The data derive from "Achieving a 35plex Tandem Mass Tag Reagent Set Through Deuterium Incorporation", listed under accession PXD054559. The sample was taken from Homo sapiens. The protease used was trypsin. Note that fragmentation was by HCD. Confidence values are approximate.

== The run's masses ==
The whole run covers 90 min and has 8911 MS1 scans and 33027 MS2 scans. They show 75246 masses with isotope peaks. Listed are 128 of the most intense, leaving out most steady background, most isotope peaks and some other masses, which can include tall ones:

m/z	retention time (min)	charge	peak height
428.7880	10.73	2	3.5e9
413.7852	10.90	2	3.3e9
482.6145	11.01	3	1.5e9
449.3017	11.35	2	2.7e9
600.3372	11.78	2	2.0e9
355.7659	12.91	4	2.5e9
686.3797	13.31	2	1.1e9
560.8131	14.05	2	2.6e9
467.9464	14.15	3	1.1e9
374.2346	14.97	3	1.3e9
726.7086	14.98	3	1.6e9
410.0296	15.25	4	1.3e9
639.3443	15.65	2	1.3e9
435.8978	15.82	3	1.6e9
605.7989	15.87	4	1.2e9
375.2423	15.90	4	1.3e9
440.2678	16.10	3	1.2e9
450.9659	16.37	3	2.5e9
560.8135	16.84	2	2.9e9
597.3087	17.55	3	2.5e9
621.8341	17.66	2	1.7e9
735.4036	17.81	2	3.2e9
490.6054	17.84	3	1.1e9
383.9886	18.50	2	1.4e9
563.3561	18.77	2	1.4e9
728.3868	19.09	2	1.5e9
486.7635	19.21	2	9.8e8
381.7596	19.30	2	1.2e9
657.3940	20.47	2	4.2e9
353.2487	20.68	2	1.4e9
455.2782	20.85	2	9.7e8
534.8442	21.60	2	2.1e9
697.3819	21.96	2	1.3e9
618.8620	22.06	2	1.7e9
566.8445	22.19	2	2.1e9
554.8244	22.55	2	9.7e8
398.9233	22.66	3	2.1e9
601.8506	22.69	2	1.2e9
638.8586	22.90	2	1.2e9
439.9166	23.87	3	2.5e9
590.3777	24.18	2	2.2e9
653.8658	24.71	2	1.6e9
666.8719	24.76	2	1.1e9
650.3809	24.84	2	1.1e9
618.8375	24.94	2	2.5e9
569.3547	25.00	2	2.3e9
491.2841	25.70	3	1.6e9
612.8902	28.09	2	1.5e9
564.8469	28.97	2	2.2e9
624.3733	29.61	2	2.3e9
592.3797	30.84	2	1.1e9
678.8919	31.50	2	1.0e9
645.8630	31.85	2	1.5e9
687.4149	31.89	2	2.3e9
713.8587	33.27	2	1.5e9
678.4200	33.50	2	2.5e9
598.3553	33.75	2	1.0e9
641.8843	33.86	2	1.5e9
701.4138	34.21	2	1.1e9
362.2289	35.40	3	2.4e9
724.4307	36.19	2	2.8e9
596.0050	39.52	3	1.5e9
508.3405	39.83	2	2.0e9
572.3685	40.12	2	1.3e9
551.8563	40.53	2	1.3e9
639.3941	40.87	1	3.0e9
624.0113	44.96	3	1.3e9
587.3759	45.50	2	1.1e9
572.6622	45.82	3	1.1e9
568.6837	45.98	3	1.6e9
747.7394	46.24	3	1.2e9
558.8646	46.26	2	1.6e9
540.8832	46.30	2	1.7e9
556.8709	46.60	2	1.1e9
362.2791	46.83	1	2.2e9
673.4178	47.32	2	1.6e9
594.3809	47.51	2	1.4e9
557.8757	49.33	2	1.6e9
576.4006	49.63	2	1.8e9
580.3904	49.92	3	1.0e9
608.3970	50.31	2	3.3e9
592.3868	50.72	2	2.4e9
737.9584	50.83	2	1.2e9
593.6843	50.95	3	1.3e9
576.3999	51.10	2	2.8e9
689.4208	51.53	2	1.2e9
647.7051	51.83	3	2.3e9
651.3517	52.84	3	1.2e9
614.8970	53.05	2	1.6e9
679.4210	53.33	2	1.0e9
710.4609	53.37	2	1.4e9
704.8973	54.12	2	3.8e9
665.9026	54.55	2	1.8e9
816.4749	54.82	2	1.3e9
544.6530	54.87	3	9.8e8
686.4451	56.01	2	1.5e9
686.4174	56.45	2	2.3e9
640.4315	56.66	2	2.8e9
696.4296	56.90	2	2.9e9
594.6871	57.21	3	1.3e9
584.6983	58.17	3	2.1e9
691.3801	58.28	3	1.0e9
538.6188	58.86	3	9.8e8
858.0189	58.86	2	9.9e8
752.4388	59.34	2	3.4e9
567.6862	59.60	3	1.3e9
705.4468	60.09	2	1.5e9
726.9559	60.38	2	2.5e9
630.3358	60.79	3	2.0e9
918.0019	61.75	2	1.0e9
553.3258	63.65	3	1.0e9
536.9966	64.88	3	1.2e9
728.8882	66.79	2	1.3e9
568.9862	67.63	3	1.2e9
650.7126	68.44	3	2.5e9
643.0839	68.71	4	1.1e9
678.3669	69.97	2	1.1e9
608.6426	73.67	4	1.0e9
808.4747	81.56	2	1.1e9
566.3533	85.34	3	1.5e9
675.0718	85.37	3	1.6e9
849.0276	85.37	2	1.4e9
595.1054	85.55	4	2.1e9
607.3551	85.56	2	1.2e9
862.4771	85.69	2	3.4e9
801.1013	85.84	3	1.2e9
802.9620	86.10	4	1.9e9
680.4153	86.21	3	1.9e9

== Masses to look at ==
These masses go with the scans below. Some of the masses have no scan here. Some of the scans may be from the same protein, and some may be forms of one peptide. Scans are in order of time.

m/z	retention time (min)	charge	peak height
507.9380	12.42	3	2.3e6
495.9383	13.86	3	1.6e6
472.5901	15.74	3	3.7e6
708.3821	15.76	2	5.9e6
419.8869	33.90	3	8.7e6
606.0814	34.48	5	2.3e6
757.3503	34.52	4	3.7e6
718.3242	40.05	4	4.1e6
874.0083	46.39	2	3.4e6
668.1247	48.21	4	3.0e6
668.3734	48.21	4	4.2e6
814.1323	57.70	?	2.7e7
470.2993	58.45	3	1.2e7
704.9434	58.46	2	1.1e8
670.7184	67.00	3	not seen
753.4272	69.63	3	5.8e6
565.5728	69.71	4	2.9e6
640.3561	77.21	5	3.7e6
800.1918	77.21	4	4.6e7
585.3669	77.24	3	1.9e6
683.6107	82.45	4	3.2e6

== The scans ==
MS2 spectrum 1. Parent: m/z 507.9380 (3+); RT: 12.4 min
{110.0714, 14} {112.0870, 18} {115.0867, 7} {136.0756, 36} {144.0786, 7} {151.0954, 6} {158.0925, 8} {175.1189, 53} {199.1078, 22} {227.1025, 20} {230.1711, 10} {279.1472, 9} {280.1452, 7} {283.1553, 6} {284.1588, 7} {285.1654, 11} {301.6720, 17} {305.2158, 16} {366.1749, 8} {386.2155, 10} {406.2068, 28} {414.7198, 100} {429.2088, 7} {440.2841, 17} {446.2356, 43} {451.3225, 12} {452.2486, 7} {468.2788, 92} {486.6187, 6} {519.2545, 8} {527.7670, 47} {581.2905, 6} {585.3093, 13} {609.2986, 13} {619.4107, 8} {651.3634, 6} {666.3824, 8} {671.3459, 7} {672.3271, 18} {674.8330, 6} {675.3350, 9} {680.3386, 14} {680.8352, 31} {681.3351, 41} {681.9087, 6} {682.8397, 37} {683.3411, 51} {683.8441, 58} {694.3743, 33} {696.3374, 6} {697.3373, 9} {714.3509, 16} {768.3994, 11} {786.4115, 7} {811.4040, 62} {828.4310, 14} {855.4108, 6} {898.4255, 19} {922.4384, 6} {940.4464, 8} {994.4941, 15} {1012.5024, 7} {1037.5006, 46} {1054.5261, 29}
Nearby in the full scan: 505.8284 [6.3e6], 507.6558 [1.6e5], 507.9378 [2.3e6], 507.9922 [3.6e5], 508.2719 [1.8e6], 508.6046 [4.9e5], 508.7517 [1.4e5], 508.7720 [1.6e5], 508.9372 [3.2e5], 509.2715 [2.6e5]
Labelled peaks:
- 175.1189: y1 +R
- 446.2356: y4 +PSS
- 301.6720: y5 2+ +R
- 828.4310: y7 +PE
- 414.7198: y7 2+
- 1054.5261: y9 +PE
- 527.7670: y9 2+
- 468.2788: b1 +[TMTpro]-Y
- 694.3743: b3 +PE
- 158.0925: y1-NH3
- 429.2088: y4-NH3
- 585.3093: y5-NH3
- 714.3509: y6-NH3
- 811.4040: y7-NH3
- 406.2068: y7-NH3 2+
- 940.4464: y8-NH3
- 1037.5006: y9-NH3
- 519.2545: y9-NH3 2+
- 440.2841: a1
- 666.3824: a3
- 199.1078: internal PE-CO
- 227.1025: internal PE
- 609.2986: internal PEPER
- 112.0870: Imm-R-NH3
- 136.0756: Imm-Y
- 305.2158: cleaved tag
Best match: [TMTpro]-YPEPERPSSR
ID confidence: secure, 99%
From: Protein transport protein Sec16A (SEC16A, O15027)

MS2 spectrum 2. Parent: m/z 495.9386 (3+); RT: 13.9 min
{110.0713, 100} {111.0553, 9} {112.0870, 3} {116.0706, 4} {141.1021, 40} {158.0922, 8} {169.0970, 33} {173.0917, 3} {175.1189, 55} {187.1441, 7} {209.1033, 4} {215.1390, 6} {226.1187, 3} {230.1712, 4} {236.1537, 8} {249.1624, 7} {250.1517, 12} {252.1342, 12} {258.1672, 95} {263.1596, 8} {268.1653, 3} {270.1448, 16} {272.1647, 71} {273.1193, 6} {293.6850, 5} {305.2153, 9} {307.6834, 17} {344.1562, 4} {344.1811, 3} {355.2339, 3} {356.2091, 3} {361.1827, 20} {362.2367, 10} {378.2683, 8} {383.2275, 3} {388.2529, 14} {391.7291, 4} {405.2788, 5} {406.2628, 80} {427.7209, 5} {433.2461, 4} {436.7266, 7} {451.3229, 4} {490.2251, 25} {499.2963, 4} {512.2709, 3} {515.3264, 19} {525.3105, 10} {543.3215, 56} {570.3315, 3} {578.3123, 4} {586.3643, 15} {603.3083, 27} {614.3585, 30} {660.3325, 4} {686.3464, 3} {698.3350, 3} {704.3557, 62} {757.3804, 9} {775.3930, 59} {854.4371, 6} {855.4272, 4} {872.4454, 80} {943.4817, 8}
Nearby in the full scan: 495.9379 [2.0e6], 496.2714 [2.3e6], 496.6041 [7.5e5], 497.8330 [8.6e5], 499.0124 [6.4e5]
Labelled peaks:
- 175.1189: y1 +R
- 361.1827: y3 +AD
- 490.2251: y4 +E
- 603.3083: y5 +L
- 704.3557: y6 +T
- 775.3930: y7 +A
- 872.4454: y8 +P
- 436.7266: y8 2+
- 943.4817: y9 +A
- 406.2628: b1 +[TMTpro]-T
- 543.3215: b2 +H
- 272.1647: b2 2+
- 614.3585: b3 +A
- 307.6834: b3 2+
- 356.2091: b4 2+ +P
- 391.7291: b5 2+ +A
- 158.0922: y1-NH3
- 273.1193: y2-NH3
- 344.1562: y3-NH3
- 686.3464: y6-H2O
- 757.3804: y7-H2O
- 854.4371: y8-H2O
- 855.4272: y8-NH3
- 427.7209: y8-H2O 2+
- 525.3105: b2-H2O
- 263.1596: b2-H2O 2+
- 433.2461: b6-H2O 2+
- 378.2683: a1
- 515.3264: a2
- 586.3643: a3
- 141.1021: internal AP-CO
- 169.0970: internal AP
- 173.0917: internal AT
- 187.1441: internal TL-CO
- 209.1033: internal HA
- 215.1390: internal TL
- 252.1342: internal PAT-H2O
- 270.1448: internal PAT
- 344.1811: internal TLE
- 383.2275: internal PATL
- 512.2709: internal PATLE
- 110.0713: Imm-H
- 112.0870: Imm-R-NH3
- 305.2153: cleaved tag
Best match: [TMTpro]-THAPATLEADR
ID confidence: secure, 99%
From: Activator of 90 kDa heat shock protein ATPase homolog 1 (AHSA1, O95433)

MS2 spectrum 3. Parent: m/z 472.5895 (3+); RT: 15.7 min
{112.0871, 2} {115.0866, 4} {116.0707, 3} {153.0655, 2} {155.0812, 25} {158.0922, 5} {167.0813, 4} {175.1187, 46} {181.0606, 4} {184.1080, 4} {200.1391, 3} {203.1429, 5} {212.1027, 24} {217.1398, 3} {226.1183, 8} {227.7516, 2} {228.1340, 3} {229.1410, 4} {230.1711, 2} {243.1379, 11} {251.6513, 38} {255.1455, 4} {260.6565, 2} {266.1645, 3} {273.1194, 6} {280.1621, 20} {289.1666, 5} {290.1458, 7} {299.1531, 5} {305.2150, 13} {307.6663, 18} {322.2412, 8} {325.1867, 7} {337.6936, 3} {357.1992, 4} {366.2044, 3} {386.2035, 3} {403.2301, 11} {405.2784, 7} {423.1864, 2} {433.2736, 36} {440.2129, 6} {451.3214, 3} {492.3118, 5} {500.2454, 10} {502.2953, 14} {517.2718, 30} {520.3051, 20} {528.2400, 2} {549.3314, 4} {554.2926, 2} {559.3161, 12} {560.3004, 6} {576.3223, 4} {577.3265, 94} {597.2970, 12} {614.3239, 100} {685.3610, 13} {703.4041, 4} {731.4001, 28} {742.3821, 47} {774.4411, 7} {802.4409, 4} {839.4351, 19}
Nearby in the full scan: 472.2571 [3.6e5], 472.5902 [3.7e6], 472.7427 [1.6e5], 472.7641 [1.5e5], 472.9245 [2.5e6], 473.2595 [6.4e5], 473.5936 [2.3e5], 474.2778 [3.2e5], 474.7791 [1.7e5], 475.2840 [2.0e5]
Labelled peaks:
- 175.1187: y1 +R
- 290.1458: y2 +D
- 403.2301: y3 +L
- 517.2718: y4 +N
- 614.3239: y5 +P
- 307.6663: y5 2+
- 685.3610: y6 +A
- 742.3821: y7 +G
- 839.4351: y8 +P
- 433.2736: b1 +[TMTpro]-Q
- 520.3051: b2 +S
- 577.3265: b3 +G
- 731.4001: b5 +PG
- 802.4409: b6 +A
- 158.0922: y1-NH3
- 273.1194: y2-NH3
- 386.2035: y3-NH3
- 500.2454: y4-NH3
- 597.2970: y5-NH3
- 299.1531: y5-NH3 2+
- 502.2953: b2-H2O
- 559.3161: b3-H2O
- 560.3004: b3-NH3
- 405.2784: a1
- 492.3118: a2
- 549.3314: a3
- 703.4041: a5
- 774.4411: a6
- 155.0812: internal GP
- 184.1080: internal PN-CO
- 200.1391: internal NL-CO
- 212.1027: internal PN
- 226.1183: internal PGA
- 228.1340: internal NL
- 325.1867: internal PNL
- 440.2129: internal PNLD
- 112.0871: Imm-R-NH3
- 305.2150: cleaved tag
Best match: [TMTpro]-QSGPGAPNLDR
ID confidence: secure, 99%
From: Protein transport protein Sec16A (SEC16A, O15027)

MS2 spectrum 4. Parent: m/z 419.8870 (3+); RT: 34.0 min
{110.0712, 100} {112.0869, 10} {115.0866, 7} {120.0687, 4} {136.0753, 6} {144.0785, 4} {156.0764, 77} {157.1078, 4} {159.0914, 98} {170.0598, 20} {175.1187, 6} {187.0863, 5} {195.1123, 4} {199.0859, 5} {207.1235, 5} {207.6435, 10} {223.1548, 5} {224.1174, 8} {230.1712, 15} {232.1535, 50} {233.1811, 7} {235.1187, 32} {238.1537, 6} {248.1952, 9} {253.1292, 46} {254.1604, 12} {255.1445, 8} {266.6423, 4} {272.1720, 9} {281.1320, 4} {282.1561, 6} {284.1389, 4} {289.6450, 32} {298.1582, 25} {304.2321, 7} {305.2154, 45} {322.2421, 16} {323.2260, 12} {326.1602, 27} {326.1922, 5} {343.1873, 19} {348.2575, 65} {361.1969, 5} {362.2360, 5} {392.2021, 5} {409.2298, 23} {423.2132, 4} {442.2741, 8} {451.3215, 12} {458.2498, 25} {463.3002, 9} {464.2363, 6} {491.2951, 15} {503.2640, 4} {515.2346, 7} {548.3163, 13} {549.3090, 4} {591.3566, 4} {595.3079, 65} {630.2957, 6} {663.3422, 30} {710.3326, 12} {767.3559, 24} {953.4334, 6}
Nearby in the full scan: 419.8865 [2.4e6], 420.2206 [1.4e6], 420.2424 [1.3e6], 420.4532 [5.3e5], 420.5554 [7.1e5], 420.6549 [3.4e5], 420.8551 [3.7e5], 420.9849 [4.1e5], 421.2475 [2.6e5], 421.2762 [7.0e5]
Labelled peaks:
- 156.0764: y1 +H
- 253.1292: y2 +P
- 409.2298: y3 +R
- 595.3079: y4 +W
- 298.1582: y4 2+
- 710.3326: y5 +D
- 767.3559: y6 +G
- 491.2951: b1 +[TMTpro]-W
- 548.3163: b2 +G
- 663.3422: b3 +D
- 503.2640: b5 2+ +WR
- 235.1187: y2-H2O
- 392.2021: y3-NH3
- 289.6450: y4-NH3 2+
- 463.3002: a1
- 254.1604: internal RP
- 343.1873: internal WR
- 515.2346: internal GDWR
- 110.0712: Imm-H
- 112.0869: Imm-R-NH3
- 159.0914: Imm-W
- 305.2154: cleaved tag
Best match: [TMTpro]-WGDWRPH
ID confidence: secure, 99%
From: Protein transport protein Sec16A (SEC16A, O15027) (or a close relative)

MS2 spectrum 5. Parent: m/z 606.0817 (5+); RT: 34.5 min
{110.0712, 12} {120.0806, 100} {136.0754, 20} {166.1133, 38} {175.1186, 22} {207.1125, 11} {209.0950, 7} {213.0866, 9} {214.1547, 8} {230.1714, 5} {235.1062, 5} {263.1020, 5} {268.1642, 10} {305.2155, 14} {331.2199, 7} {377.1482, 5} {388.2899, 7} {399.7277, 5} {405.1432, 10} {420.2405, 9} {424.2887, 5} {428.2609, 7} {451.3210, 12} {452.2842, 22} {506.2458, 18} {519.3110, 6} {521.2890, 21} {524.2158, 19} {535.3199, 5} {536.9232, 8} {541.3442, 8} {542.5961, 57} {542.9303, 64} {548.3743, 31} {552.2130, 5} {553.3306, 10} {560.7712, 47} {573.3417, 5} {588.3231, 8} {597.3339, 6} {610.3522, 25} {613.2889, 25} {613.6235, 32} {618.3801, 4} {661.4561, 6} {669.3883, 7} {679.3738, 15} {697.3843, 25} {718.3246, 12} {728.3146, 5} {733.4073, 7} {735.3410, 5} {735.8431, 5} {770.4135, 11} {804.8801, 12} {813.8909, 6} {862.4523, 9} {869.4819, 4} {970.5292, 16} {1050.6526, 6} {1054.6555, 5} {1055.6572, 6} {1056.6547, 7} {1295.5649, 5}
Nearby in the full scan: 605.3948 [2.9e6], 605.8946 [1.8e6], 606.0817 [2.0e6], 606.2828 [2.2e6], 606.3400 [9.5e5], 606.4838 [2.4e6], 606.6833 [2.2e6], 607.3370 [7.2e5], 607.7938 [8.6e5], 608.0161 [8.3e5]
Labelled peaks:
- 175.1186: y1 +R
- 331.2199: y2 +R
- 166.1133: y2 2+
- 560.7712: y9 2+
- 542.5961: y13 3+
- 613.2889: y15 3+ +PD
- 728.3146: y18 3+ +DDD
- 452.2842: b1 +[TMTpro]-F
- 553.3306: b2 +T
- 610.3522: b3 +G
- 697.3843: b4 +S
- 804.8801: y13-NH3 2+
- 535.3199: b2-H2O
- 679.3738: b4-H2O
- 424.2887: a1
- 669.3883: a4
- 207.1125: internal SF-CO
- 213.0866: internal DP
- 235.1062: internal SF
- 263.1020: internal FD
- 506.2458: internal DPHR
- 718.3246: internal PDPHRD
- 110.0712: Imm-H
- 120.0806: Imm-F
- 136.0754: Imm-Y
- 305.2155: cleaved tag
- 542.9303: y13 3+ isotope
- 613.6235: y15 3+ isotope
Best match: [TMTpro]-FTGSFDDDPDPHRDPYGEEVDRR
ID confidence: probable, 90%
From: Protein transport protein Sec16A (SEC16A, O15027)

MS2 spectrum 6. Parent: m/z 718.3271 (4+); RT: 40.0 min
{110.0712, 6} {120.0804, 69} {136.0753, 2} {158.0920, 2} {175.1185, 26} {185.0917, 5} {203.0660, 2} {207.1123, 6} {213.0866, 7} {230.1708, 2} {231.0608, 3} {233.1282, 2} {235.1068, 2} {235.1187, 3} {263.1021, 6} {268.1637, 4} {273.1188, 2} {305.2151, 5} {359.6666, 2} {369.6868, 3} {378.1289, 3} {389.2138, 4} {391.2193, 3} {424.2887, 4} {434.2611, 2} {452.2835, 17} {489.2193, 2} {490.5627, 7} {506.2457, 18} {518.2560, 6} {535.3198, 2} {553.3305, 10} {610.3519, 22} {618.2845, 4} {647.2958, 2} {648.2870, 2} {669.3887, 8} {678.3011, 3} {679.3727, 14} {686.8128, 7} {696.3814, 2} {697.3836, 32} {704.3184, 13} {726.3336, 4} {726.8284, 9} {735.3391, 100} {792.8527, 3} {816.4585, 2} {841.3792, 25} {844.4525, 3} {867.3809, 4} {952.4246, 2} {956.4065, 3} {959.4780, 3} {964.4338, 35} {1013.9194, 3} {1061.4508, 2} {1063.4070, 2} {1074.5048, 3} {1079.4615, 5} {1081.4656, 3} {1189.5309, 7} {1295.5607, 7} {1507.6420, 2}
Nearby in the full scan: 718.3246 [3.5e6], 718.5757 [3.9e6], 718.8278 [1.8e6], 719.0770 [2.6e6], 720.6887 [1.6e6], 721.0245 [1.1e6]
Against scan 5, the neutral mass is about 156.09 Da lighter. The peaks in common include scan 5's b1, b2, b3, b4 and y1. Shifted by that mass, divided by the ion's charge: that scan's y13 3+ to 490.5627 (y12 3+ here).
Labelled peaks:
- 175.1185: y1 +R
- 389.2138: y3 +VD
- 518.2560: y4 +E
- 647.2958: y5 +E
- 704.3184: y6 +G
- 867.3809: y7 +Y
- 964.4338: y8 +P
- 1079.4615: y9 +D
- 618.2845: y10 2+ +R
- 686.8128: y11 2+ +H
- 735.3391: y12 2+ +P
- 490.5627: y12 3+
- 792.8527: y13 2+ +D
- 841.3792: y14 2+ +P
- 956.4065: y16 2+ +DD
- 1013.9194: y17 2+ +D
- 452.2835: b1 +[TMTpro]-F
- 553.3305: b2 +T
- 610.3519: b3 +G
- 697.3836: b4 +S
- 844.4525: b5 +F
- 959.4780: b6 +D
- 1074.5048: b7 +D
- 1189.5309: b8 +D
- 158.0920: y1-NH3
- 273.1188: y2-NH3
- 1061.4508: y9-H2O
- 678.3011: y11-NH3 2+
- 726.3336: y12-H2O 2+
- 726.8284: y12-NH3 2+
- 535.3198: b2-H2O
- 679.3727: b4-H2O
- 424.2887: a1
- 669.3887: a4
- 816.4585: a5
- 185.0917: internal DP-CO
- 203.0660: internal DD-CO
- 207.1123: internal SF-CO
- 213.0866: internal DP
- 231.0608: internal DD
- 235.1068: internal SF
- 235.1187: internal PH
- 263.1021: internal FD
- 378.1289: internal FDD
- 391.2193: internal PHR
- 506.2457: internal DPHR
- 110.0712: Imm-H
- 120.0804: Imm-F
- 136.0753: Imm-Y
- 305.2151: cleaved tag
Best match: [TMTpro]-FTGSFDDDPDPHRDPYGEEVDR
ID confidence: secure, 99%
From: Protein transport protein Sec16A (SEC16A, O15027)

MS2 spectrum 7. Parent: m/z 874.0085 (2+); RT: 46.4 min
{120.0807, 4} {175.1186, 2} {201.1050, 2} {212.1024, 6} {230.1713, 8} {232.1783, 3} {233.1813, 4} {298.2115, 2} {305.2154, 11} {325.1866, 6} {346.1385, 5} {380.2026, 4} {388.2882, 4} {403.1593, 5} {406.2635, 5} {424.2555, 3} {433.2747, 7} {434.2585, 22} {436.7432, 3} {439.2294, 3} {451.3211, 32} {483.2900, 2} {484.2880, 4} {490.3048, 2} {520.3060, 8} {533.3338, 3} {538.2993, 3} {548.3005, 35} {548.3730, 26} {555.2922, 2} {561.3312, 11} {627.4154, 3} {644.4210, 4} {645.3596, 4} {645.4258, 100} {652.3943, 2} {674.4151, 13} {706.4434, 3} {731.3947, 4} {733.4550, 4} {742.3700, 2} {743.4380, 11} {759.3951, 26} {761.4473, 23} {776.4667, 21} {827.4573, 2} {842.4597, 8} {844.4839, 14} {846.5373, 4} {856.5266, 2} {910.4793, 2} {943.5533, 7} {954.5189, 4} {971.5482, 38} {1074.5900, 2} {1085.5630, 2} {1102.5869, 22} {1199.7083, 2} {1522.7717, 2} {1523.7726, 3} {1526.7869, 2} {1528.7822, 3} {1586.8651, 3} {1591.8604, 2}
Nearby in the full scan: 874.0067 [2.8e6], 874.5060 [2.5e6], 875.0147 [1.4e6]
Labelled peaks:
- 451.3211: y1 +K[TMTpro]
- 548.3730: y2 +P
- 645.4258: y3 +P
- 776.4667: y4 +M
- 1199.7083: y8
- 434.2585: b1 +[TMTpro]-E
- 548.3005: b2 +N
- 645.3596: b3 +P
- 759.3951: b4 +N
- 971.5482: b6 +LV
- 1102.5869: b7 +M
- 627.4154: y3-H2O
- 742.3700: b4-NH3
- 954.5189: b6-NH3
- 1085.5630: b7-NH3
- 406.2635: a1
- 520.3060: a2
- 943.5533: a6
- 1074.5900: a7
- 212.1024: internal NP
- 325.1866: internal PNL
- 424.2555: internal PNLV
- 439.2294: internal NPNL
- 555.2922: internal PNLVM
- 305.2154: cleaved tag
Best match: [TMTpro]-ENPNLVMPPK[TMTpro]
ID confidence: secure, 99%
From: Protein flightless-1 homolog (FLII, Q13045)

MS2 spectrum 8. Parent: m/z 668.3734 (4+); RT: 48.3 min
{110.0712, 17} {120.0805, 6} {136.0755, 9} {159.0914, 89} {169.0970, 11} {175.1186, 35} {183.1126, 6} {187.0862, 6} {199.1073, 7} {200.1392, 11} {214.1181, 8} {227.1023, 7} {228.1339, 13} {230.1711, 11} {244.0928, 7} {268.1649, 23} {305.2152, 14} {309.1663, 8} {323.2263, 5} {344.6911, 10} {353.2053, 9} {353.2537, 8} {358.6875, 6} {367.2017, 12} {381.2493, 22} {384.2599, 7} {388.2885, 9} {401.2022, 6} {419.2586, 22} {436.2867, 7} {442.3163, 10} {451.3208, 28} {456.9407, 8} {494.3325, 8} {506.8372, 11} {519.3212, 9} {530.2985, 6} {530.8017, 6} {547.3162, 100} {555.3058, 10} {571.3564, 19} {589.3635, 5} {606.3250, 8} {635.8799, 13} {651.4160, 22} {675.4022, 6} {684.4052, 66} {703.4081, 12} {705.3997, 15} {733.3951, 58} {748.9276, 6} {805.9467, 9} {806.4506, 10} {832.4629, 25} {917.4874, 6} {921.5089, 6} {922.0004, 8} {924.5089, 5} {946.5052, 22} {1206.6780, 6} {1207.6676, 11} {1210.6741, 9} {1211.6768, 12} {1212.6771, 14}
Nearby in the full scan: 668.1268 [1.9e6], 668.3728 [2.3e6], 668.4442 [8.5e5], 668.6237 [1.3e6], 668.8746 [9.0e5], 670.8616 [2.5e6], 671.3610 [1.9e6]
Labelled peaks:
- 451.3208: y1 +K[TMTpro]
- 442.3163: y2 2+ +K[TMTpro]
- 506.8372: y3 2+ +E
- 571.3564: y4 2+ +E
- 635.8799: y5 2+ +E
- 684.4052: y6 2+ +P
- 748.9276: y7 2+ +E
- 805.9467: y8 2+ +N
- 419.2586: b1 +[TMTpro]-N
- 547.3162: b2 +Q
- 733.3951: b3 +W
- 832.4629: b4 +V
- 946.5052: b5 +N
- 675.4022: y6-H2O 2+
- 519.3212: a2
- 705.3997: a3
- 199.1073: internal EP-CO
- 200.1392: internal NL-CO
- 214.1181: internal VN
- 227.1023: internal EP
- 228.1339: internal NL
- 244.0928: internal NE
- 917.4874: internal PEEEK[TMTpro]
- 159.0914: Imm-W
- 305.2152: cleaved tag
- 806.4506: y8 2+ isotope
Best match: [TMTpro]-NQWVNLNEPEEEK[TMTpro]K[TMTpro] as its M+1 isotope
ID confidence: secure, 98%
From: Protein transport protein Sec16A (SEC16A, O15027)

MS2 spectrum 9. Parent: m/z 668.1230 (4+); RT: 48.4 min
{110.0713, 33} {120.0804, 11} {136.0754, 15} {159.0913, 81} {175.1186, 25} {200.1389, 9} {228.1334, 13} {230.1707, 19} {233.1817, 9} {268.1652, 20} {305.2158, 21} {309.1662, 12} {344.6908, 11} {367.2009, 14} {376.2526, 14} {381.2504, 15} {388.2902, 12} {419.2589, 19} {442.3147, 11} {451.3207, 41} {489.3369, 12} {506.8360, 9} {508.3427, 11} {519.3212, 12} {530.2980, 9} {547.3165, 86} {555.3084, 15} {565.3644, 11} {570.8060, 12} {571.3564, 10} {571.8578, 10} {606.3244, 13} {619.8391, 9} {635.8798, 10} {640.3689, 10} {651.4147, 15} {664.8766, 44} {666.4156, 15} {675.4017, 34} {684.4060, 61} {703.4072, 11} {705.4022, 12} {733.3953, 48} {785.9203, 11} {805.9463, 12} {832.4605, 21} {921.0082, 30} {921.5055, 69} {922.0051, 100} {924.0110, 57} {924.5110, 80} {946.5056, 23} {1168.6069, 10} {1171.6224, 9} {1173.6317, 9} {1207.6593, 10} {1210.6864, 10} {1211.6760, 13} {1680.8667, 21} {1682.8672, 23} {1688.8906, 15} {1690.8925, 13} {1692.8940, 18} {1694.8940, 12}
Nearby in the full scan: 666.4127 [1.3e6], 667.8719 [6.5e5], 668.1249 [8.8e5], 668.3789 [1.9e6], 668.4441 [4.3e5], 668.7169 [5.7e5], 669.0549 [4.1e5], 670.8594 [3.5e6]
Labelled peaks:
- 451.3207: y1 +K[TMTpro]
- 442.3147: y2 2+ +K[TMTpro]
- 506.8360: y3 2+ +E
- 571.3564: y4 2+ +E
- 635.8798: y5 2+ +E
- 684.4060: y6 2+ +P
- 805.9463: y8 2+ +NE
- 419.2589: b1 +[TMTpro]-N
- 547.3165: b2 +Q
- 733.3953: b3 +W
- 832.4605: b4 +V
- 946.5056: b5 +N
- 1173.6317: b7 +LN
- 675.4017: y6-H2O 2+
- 519.3212: a2
- 705.4022: a3
- 159.0913: Imm-W
- 305.2158: cleaved tag
- 571.8578: y4 2+ isotope
Best match: [TMTpro]-NQWVNLNEPEEEK[TMTpro]K[TMTpro]
ID confidence: secure, 99%
From: Protein transport protein Sec16A (SEC16A, O15027)

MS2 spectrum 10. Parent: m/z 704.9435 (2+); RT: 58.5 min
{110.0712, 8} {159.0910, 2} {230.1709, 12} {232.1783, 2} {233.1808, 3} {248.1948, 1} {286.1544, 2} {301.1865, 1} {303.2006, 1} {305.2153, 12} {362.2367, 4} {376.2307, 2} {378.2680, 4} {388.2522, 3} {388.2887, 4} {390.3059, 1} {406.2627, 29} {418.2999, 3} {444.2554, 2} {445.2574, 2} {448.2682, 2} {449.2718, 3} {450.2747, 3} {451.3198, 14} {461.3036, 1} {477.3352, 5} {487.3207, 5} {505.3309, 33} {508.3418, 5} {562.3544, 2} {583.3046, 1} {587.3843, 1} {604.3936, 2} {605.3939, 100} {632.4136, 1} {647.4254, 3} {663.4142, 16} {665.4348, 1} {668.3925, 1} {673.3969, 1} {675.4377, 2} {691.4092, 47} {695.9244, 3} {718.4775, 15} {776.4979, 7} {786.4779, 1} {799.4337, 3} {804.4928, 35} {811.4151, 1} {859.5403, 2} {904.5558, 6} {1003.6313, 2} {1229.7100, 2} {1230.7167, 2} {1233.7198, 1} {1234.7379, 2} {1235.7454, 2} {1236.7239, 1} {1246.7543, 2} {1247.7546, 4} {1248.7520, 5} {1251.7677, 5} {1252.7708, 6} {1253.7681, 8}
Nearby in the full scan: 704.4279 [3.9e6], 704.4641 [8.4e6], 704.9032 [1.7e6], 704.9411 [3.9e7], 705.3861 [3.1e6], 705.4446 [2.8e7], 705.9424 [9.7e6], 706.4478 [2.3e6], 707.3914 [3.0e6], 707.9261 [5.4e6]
Labelled peaks:
- 451.3198: y1 +K[TMTpro]
- 508.3418: y2 +G
- 605.3939: y3 +P
- 718.4775: y4 +L
- 904.5558: y5 +W
- 1003.6313: y6 +V
- 406.2627: b1 +[TMTpro]-T
- 505.3309: b2 +V
- 691.4092: b3 +W
- 804.4928: b4 +L
- 587.3843: y3-H2O
- 487.3207: b2-H2O
- 673.3969: b3-H2O
- 786.4779: b4-H2O
- 378.2680: a1
- 477.3352: a2
- 663.4142: a3
- 776.4979: a4
- 286.1544: internal VW
- 159.0910: Imm-W
- 305.2153: cleaved tag
Best match: [TMTpro]-TVWLPGK[TMTpro]
ID confidence: secure, 99%
From: Protein transport protein Sec16A (SEC16A, O15027)

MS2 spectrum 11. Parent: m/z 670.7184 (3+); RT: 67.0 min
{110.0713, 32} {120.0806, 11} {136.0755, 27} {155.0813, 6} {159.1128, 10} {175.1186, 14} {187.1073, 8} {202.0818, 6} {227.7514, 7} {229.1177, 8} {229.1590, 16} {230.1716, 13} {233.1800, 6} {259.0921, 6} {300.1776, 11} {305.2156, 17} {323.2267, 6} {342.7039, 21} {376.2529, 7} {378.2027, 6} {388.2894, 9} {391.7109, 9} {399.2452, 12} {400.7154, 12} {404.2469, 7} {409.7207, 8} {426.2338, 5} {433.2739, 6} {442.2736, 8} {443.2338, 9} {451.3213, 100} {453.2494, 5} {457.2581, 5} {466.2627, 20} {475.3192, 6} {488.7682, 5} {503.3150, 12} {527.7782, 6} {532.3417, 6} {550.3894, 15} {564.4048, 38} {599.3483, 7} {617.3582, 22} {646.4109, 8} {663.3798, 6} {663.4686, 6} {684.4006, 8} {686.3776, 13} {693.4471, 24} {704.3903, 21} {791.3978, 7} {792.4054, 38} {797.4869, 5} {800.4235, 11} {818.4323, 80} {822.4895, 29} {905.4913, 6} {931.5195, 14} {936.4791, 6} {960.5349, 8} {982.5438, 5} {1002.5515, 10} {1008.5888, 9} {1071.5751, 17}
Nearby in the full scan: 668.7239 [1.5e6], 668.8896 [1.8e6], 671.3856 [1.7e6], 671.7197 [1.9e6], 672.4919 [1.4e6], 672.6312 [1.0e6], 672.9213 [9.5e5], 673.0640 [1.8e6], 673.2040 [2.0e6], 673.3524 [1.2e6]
Labelled peaks:
- 451.3213: y1 +K[TMTpro]
- 564.4048: y2 +L
- 1008.5888: y6
- 646.4109: b3 +[TMTpro]-LLD
- 1002.5515: b6 +QMP
- 1071.5751: b7-H2O
- 305.2156: cleaved tag
Best match: [TMTpro]-LLDQMPSLEDLK[TMTpro]
ID confidence: probable, 90%
From: E3 ISG15--protein ligase HERC5 (HERC5, Q9UII4)

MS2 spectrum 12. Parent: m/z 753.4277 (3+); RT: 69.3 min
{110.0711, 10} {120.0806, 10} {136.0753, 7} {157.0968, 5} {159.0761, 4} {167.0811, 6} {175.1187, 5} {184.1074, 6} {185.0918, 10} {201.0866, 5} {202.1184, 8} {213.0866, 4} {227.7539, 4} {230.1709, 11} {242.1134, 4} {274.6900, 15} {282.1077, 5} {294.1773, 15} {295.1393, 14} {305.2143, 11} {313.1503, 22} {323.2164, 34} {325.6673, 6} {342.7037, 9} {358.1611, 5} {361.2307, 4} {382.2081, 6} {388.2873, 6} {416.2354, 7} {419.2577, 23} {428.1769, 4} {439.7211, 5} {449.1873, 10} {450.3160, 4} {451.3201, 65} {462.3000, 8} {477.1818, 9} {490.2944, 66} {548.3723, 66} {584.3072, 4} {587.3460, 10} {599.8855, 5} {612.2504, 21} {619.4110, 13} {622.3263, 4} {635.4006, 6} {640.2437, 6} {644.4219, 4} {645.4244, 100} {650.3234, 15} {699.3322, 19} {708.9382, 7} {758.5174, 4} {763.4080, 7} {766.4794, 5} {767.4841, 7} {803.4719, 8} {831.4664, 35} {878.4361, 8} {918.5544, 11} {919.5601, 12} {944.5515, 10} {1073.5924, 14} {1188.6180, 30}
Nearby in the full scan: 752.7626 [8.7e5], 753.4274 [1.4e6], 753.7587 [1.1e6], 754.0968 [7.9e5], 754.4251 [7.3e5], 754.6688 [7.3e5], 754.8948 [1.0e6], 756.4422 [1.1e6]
Labelled peaks:
- 451.3201: y1 +K[TMTpro]
- 548.3723: y2 +P
- 274.6900: y2 2+
- 645.4244: y3 +P
- 323.2164: y3 2+
- 419.2577: b1 +[TMTpro]-N
- 490.2944: b2 +A
- 587.3460: b3 +P
- 831.4664: b5 +PF
- 944.5515: b6 +L
- 1073.5924: b7 +E
- 1188.6180: b8 +D
- 462.3000: a2
- 803.4719: a5
- 157.0968: internal PS-CO
- 167.0811: internal PS-H2O
- 185.0918: internal PS
- 213.0866: internal DP
- 295.1393: internal PSQ-H2O
- 313.1503: internal PSQ
- 358.1611: internal LED
- 428.1769: internal DPSQ
- 584.3072: internal PPFLE
- 699.3322: internal PPFLED
- 120.0806: Imm-F
- 305.2143: cleaved tag
Best match: [TMTpro]-NAPPFLEDPSQLPPK[TMTpro]
ID confidence: secure, 99%
From: Mitochondrial import inner membrane translocase subunit Tim17-B (TIMM17B, O60830)

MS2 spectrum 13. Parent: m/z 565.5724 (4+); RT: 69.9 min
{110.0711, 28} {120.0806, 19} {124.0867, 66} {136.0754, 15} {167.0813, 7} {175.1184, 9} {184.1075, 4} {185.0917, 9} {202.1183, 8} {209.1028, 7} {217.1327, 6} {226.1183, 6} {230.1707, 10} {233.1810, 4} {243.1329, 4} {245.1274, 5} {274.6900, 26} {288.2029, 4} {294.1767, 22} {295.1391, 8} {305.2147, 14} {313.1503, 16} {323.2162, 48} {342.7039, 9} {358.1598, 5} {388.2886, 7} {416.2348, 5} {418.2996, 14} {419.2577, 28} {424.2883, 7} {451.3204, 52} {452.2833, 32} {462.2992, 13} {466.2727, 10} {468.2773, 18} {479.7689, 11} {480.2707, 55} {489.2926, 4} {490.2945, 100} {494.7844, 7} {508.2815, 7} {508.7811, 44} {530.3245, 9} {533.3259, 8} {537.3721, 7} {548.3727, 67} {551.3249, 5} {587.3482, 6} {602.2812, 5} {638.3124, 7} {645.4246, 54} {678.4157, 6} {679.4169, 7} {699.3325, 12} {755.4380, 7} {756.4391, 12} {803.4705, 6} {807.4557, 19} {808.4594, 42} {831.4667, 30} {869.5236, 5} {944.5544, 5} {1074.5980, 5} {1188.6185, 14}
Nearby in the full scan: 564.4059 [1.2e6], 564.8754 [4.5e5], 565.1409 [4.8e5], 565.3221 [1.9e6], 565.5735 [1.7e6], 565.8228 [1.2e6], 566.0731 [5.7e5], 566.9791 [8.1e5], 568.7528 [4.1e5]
Labelled peaks:
- 451.3204: y1 +K[TMTpro]
- 548.3727: y2 +P
- 274.6900: y2 2+
- 645.4246: y3 +P
- 323.2162: y3 2+
- 419.2577: b1 +[TMTpro]-N
- 490.2945: b2 +A
- 587.3482: b3 +P
- 831.4667: b5 +PF
- 944.5544: b6 +L
- 1188.6185: b8 +ED
- 462.2992: a2
- 803.4705: a5
- 167.0813: internal PS-H2O
- 185.0917: internal PS
- 217.1327: internal PF-CO
- 243.1329: internal LE
- 245.1274: internal PF
- 295.1391: internal PSQ-H2O
- 313.1503: internal PSQ
- 358.1598: internal LED
- 602.2812: internal PFLED
- 699.3325: internal PPFLED
- 120.0806: Imm-F
- 305.2147: cleaved tag
Best match: [TMTpro]-NAPPFLEDPSQLPPK[TMTpro] as its M+1 isotope
ID confidence: secure, 98%
From: Mitochondrial import inner membrane translocase subunit Tim17-B (TIMM17B, O60830)

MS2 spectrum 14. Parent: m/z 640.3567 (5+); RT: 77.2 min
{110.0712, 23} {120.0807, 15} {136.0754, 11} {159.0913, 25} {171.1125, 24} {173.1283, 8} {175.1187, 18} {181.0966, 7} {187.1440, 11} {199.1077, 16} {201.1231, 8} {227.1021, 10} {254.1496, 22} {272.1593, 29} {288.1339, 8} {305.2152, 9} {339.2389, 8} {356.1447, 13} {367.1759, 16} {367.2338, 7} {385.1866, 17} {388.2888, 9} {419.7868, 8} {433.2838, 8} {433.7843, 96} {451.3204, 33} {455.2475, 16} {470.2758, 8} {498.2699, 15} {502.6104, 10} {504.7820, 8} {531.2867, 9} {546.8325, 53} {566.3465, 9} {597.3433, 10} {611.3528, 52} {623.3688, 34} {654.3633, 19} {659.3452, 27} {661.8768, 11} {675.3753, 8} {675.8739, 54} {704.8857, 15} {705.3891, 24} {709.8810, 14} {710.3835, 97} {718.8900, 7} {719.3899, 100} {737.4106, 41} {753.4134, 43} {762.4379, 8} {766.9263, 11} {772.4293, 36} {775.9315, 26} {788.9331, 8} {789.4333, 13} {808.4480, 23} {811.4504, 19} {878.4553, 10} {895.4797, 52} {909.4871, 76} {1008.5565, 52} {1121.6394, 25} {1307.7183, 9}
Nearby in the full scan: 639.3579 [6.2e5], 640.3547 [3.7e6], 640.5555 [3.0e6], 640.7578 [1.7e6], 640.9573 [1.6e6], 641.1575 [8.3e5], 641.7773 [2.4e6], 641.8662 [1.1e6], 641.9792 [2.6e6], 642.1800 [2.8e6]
Labelled peaks:
- 175.1187: y1 +R
- 531.2867: y4 +QVE
- 659.3452: y5 +Q
- 772.4293: y6 +L
- 909.4871: y7 +H
- 455.2475: y7 2+
- 1008.5565: y8 +V
- 504.7820: y8 2+
- 1121.6394: y9 +L
- 1307.7183: y10 +W
- 654.3633: y10 2+
- 704.8857: y11 2+ +T
- 753.4134: y12 2+ +P
- 502.6104: y12 3+
- 788.9331: y13 2+ +A
- 433.7843: b2 2+ +[TMTpro]-EK[TMTpro]
- 546.8325: b4 2+ +PE
- 611.3528: b5 2+ +E
- 675.8739: b6 2+ +E
- 719.3899: b7 2+ +S
- 775.9315: b8 2+ +L
- 811.4504: b9 2+ +A
- 710.3835: b7-H2O 2+
- 766.9263: b8-H2O 2+
- 171.1125: internal PT-CO
- 173.1283: internal SL-CO
- 181.0966: internal PT-H2O
- 199.1077: internal PT
- 201.1231: internal SL
- 227.1021: internal PE
- 254.1496: internal SLA-H2O
- 272.1593: internal SLA
- 288.1339: internal TW
- 356.1447: internal PEE
- 367.1759: internal PTW-H2O
- 385.1866: internal PTW
- 498.2699: internal PTWL
- 110.0712: Imm-H
- 159.0913: Imm-W
- 305.2152: cleaved tag
- 705.3891: y11 2+ isotope
- 789.4333: y13 2+ isotope
Best match: [TMTpro]-EK[TMTpro]PEEESLAAPTWLVHLQQVER
ID confidence: secure, 99%
From: Protein transport protein Sec16A (SEC16A, O15027)

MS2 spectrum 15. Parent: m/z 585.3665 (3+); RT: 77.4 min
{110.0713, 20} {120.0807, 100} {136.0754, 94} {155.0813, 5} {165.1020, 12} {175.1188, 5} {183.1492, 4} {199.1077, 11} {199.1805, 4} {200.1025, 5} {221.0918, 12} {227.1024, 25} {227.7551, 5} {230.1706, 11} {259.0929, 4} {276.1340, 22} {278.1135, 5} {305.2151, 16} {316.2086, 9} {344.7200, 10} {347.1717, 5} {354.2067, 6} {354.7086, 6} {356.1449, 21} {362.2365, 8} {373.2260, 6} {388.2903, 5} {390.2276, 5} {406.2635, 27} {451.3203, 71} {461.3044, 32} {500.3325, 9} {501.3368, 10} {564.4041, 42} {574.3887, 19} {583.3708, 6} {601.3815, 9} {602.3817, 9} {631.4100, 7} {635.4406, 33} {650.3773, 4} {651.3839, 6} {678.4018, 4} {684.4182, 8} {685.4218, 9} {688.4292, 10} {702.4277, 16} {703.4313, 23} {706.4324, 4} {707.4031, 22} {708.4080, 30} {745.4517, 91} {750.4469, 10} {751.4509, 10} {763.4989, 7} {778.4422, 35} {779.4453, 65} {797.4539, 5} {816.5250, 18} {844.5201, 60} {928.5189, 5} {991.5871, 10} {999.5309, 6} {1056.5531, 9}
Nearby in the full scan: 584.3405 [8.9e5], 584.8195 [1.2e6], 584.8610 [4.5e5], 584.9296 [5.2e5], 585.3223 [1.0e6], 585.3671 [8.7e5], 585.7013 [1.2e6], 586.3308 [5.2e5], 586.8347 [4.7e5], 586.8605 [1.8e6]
Labelled peaks:
- 451.3203: y1 +K[TMTpro]
- 564.4041: y2 +I
- 635.4406: y3 +A
- 763.4989: y4 +Q
- 362.2365: b1 +[TMTpro]-G
- 461.3044: b2 +V
- 574.3887: b3 +I
- 631.4100: b4 +G
- 688.4292: b5 +G
- 745.4517: b6 +G
- 844.5201: b7 +V
- 991.5871: b8 +F
- 816.5250: a7
- 200.1025: internal QA
- 276.1340: internal FQ
- 347.1717: internal FQA
- 120.0807: Imm-F
- 305.2151: cleaved tag
Best match: [TMTpro]-GVIGGGVFQAIK[TMTpro]
ID confidence: secure, 99%
From: Mitochondrial import inner membrane translocase subunit Tim17-B (TIMM17B, O60830)

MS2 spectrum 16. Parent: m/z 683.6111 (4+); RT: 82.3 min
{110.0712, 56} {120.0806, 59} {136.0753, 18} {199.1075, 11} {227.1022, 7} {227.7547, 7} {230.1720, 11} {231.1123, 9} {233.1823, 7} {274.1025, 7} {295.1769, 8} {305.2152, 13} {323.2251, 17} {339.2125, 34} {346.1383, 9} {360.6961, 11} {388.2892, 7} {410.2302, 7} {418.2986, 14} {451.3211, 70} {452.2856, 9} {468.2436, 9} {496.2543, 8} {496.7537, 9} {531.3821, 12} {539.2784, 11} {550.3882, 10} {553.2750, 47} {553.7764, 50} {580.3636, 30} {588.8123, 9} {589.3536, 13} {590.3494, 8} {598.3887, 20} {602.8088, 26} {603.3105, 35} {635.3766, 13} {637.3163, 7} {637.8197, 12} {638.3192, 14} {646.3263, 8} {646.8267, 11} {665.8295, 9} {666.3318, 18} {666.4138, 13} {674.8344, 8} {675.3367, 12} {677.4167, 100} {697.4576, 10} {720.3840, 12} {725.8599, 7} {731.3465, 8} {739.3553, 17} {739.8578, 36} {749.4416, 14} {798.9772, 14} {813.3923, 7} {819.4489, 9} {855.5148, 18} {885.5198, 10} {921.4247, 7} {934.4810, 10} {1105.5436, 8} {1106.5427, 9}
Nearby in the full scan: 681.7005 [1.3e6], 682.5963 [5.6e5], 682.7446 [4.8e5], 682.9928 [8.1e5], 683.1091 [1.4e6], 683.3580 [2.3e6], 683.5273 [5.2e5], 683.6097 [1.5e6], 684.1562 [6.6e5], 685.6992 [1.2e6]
Labelled peaks:
- 451.3211: y1 +K[TMTpro]
- 580.3636: y2 +E
- 677.4167: y3 +P
- 339.2125: y3 2+
- 452.2856: b1 +[TMTpro]-F
- 295.1769: b2 2+ +H
- 720.3840: b3 +M
- 360.6961: b3 2+
- 819.4489: b4 +V
- 410.2302: b4 2+
- 934.4810: b5 +D
- 496.2543: b6 2+ +G
- 1105.5436: b7 +N
- 553.2750: b7 2+
- 602.8088: b8 2+ +V
- 646.3263: b9 2+ +S
- 674.8344: b10 2+ +G
- 739.3553: b11 2+ +E
- 637.3163: b9-H2O 2+
- 637.8197: b9-NH3 2+
- 665.8295: b10-H2O 2+
- 199.1075: internal PE-CO
- 227.1022: internal PE
- 274.1025: internal SGE
- 110.0712: Imm-H
- 120.0806: Imm-F
- 305.2152: cleaved tag
- 496.7537: b6 2+ isotope
- 553.7764: b7 2+ isotope
- 603.3105: b8 2+ isotope
- 638.3192: b9-NH3 2+ isotope
- 646.8267: b9 2+ isotope
- 666.3318: b10-H2O 2+ isotope
- 675.3367: b10 2+ isotope
- 739.8578: b11 2+ isotope
- 1106.5427: b7 isotope
Best match: [TMTpro]-FHMVDGNVSGEFTDLVPEK[TMTpro] as its M+2 isotope
ID confidence: secure, 99%
From: Activator of 90 kDa heat shock protein ATPase homolog 1 (AHSA1, O95433)

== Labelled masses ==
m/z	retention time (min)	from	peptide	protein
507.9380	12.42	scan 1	[TMTpro]-YPEPERPSSR	SEC16A
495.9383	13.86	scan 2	[TMTpro]-THAPATLEADR	AHSA1
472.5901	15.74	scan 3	[TMTpro]-QSGPGAPNLDR	SEC16A
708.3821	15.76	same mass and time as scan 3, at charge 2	[TMTpro]-QSGPGAPNLDR	SEC16A
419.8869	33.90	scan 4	[TMTpro]-WGDWRPH	SEC16A (or a close relative)
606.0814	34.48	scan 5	[TMTpro]-FTGSFDDDPDPHRDPYGEEVDRR	SEC16A
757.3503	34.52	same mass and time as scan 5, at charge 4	[TMTpro]-FTGSFDDDPDPHRDPYGEEVDRR	SEC16A
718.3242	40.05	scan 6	[TMTpro]-FTGSFDDDPDPHRDPYGEEVDR	SEC16A
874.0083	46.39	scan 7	[TMTpro]-ENPNLVMPPK[TMTpro]	FLII
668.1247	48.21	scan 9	[TMTpro]-NQWVNLNEPEEEK[TMTpro]K[TMTpro]	SEC16A
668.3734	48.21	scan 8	[TMTpro]-NQWVNLNEPEEEK[TMTpro]K[TMTpro] as its M+1 isotope	SEC16A
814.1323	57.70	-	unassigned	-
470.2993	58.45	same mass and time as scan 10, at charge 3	[TMTpro]-TVWLPGK[TMTpro]	SEC16A
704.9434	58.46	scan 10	[TMTpro]-TVWLPGK[TMTpro]	SEC16A
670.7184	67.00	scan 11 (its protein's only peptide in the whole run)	[TMTpro]-LLDQMPSLEDLK[TMTpro]	HERC5 (rests on one peptide)
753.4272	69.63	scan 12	[TMTpro]-NAPPFLEDPSQLPPK[TMTpro]	TIMM17B
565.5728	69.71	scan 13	[TMTpro]-NAPPFLEDPSQLPPK[TMTpro] as its M+1 isotope	TIMM17B
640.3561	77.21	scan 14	[TMTpro]-EK[TMTpro]PEEESLAAPTWLVHLQQVER	SEC16A
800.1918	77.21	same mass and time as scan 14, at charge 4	[TMTpro]-EK[TMTpro]PEEESLAAPTWLVHLQQVER	SEC16A
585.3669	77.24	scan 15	[TMTpro]-GVIGGGVFQAIK[TMTpro]	TIMM17B
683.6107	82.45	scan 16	[TMTpro]-FHMVDGNVSGEFTDLVPEK[TMTpro] as its M+2 isotope	AHSA1

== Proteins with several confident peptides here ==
- Scans 1, 3, 4, 5, 6, 8, 9, 10 and 14: 8 peptides of Protein transport protein Sec16A (SEC16A, O15027). These scans cover residues 1029-1039, 1215-1224, 1324-1346, 1566-1572, 1698-1704, 1864-1885 and 2138-2151 of its 2357 residues. 1 of the peptides could also come from a close relative.
- Scans 2 and 16: 2 peptides of Activator of 90 kDa heat shock protein ATPase homolog 1 (AHSA1, O95433). These scans cover residues 236-246 and 250-268 of its 338 residues.
- Scans 12, 13 and 15: 2 peptides of Mitochondrial import inner membrane translocase subunit Tim17-B (TIMM17B, O60830). These scans cover residues 24-35 and 143-157 of its 172 residues.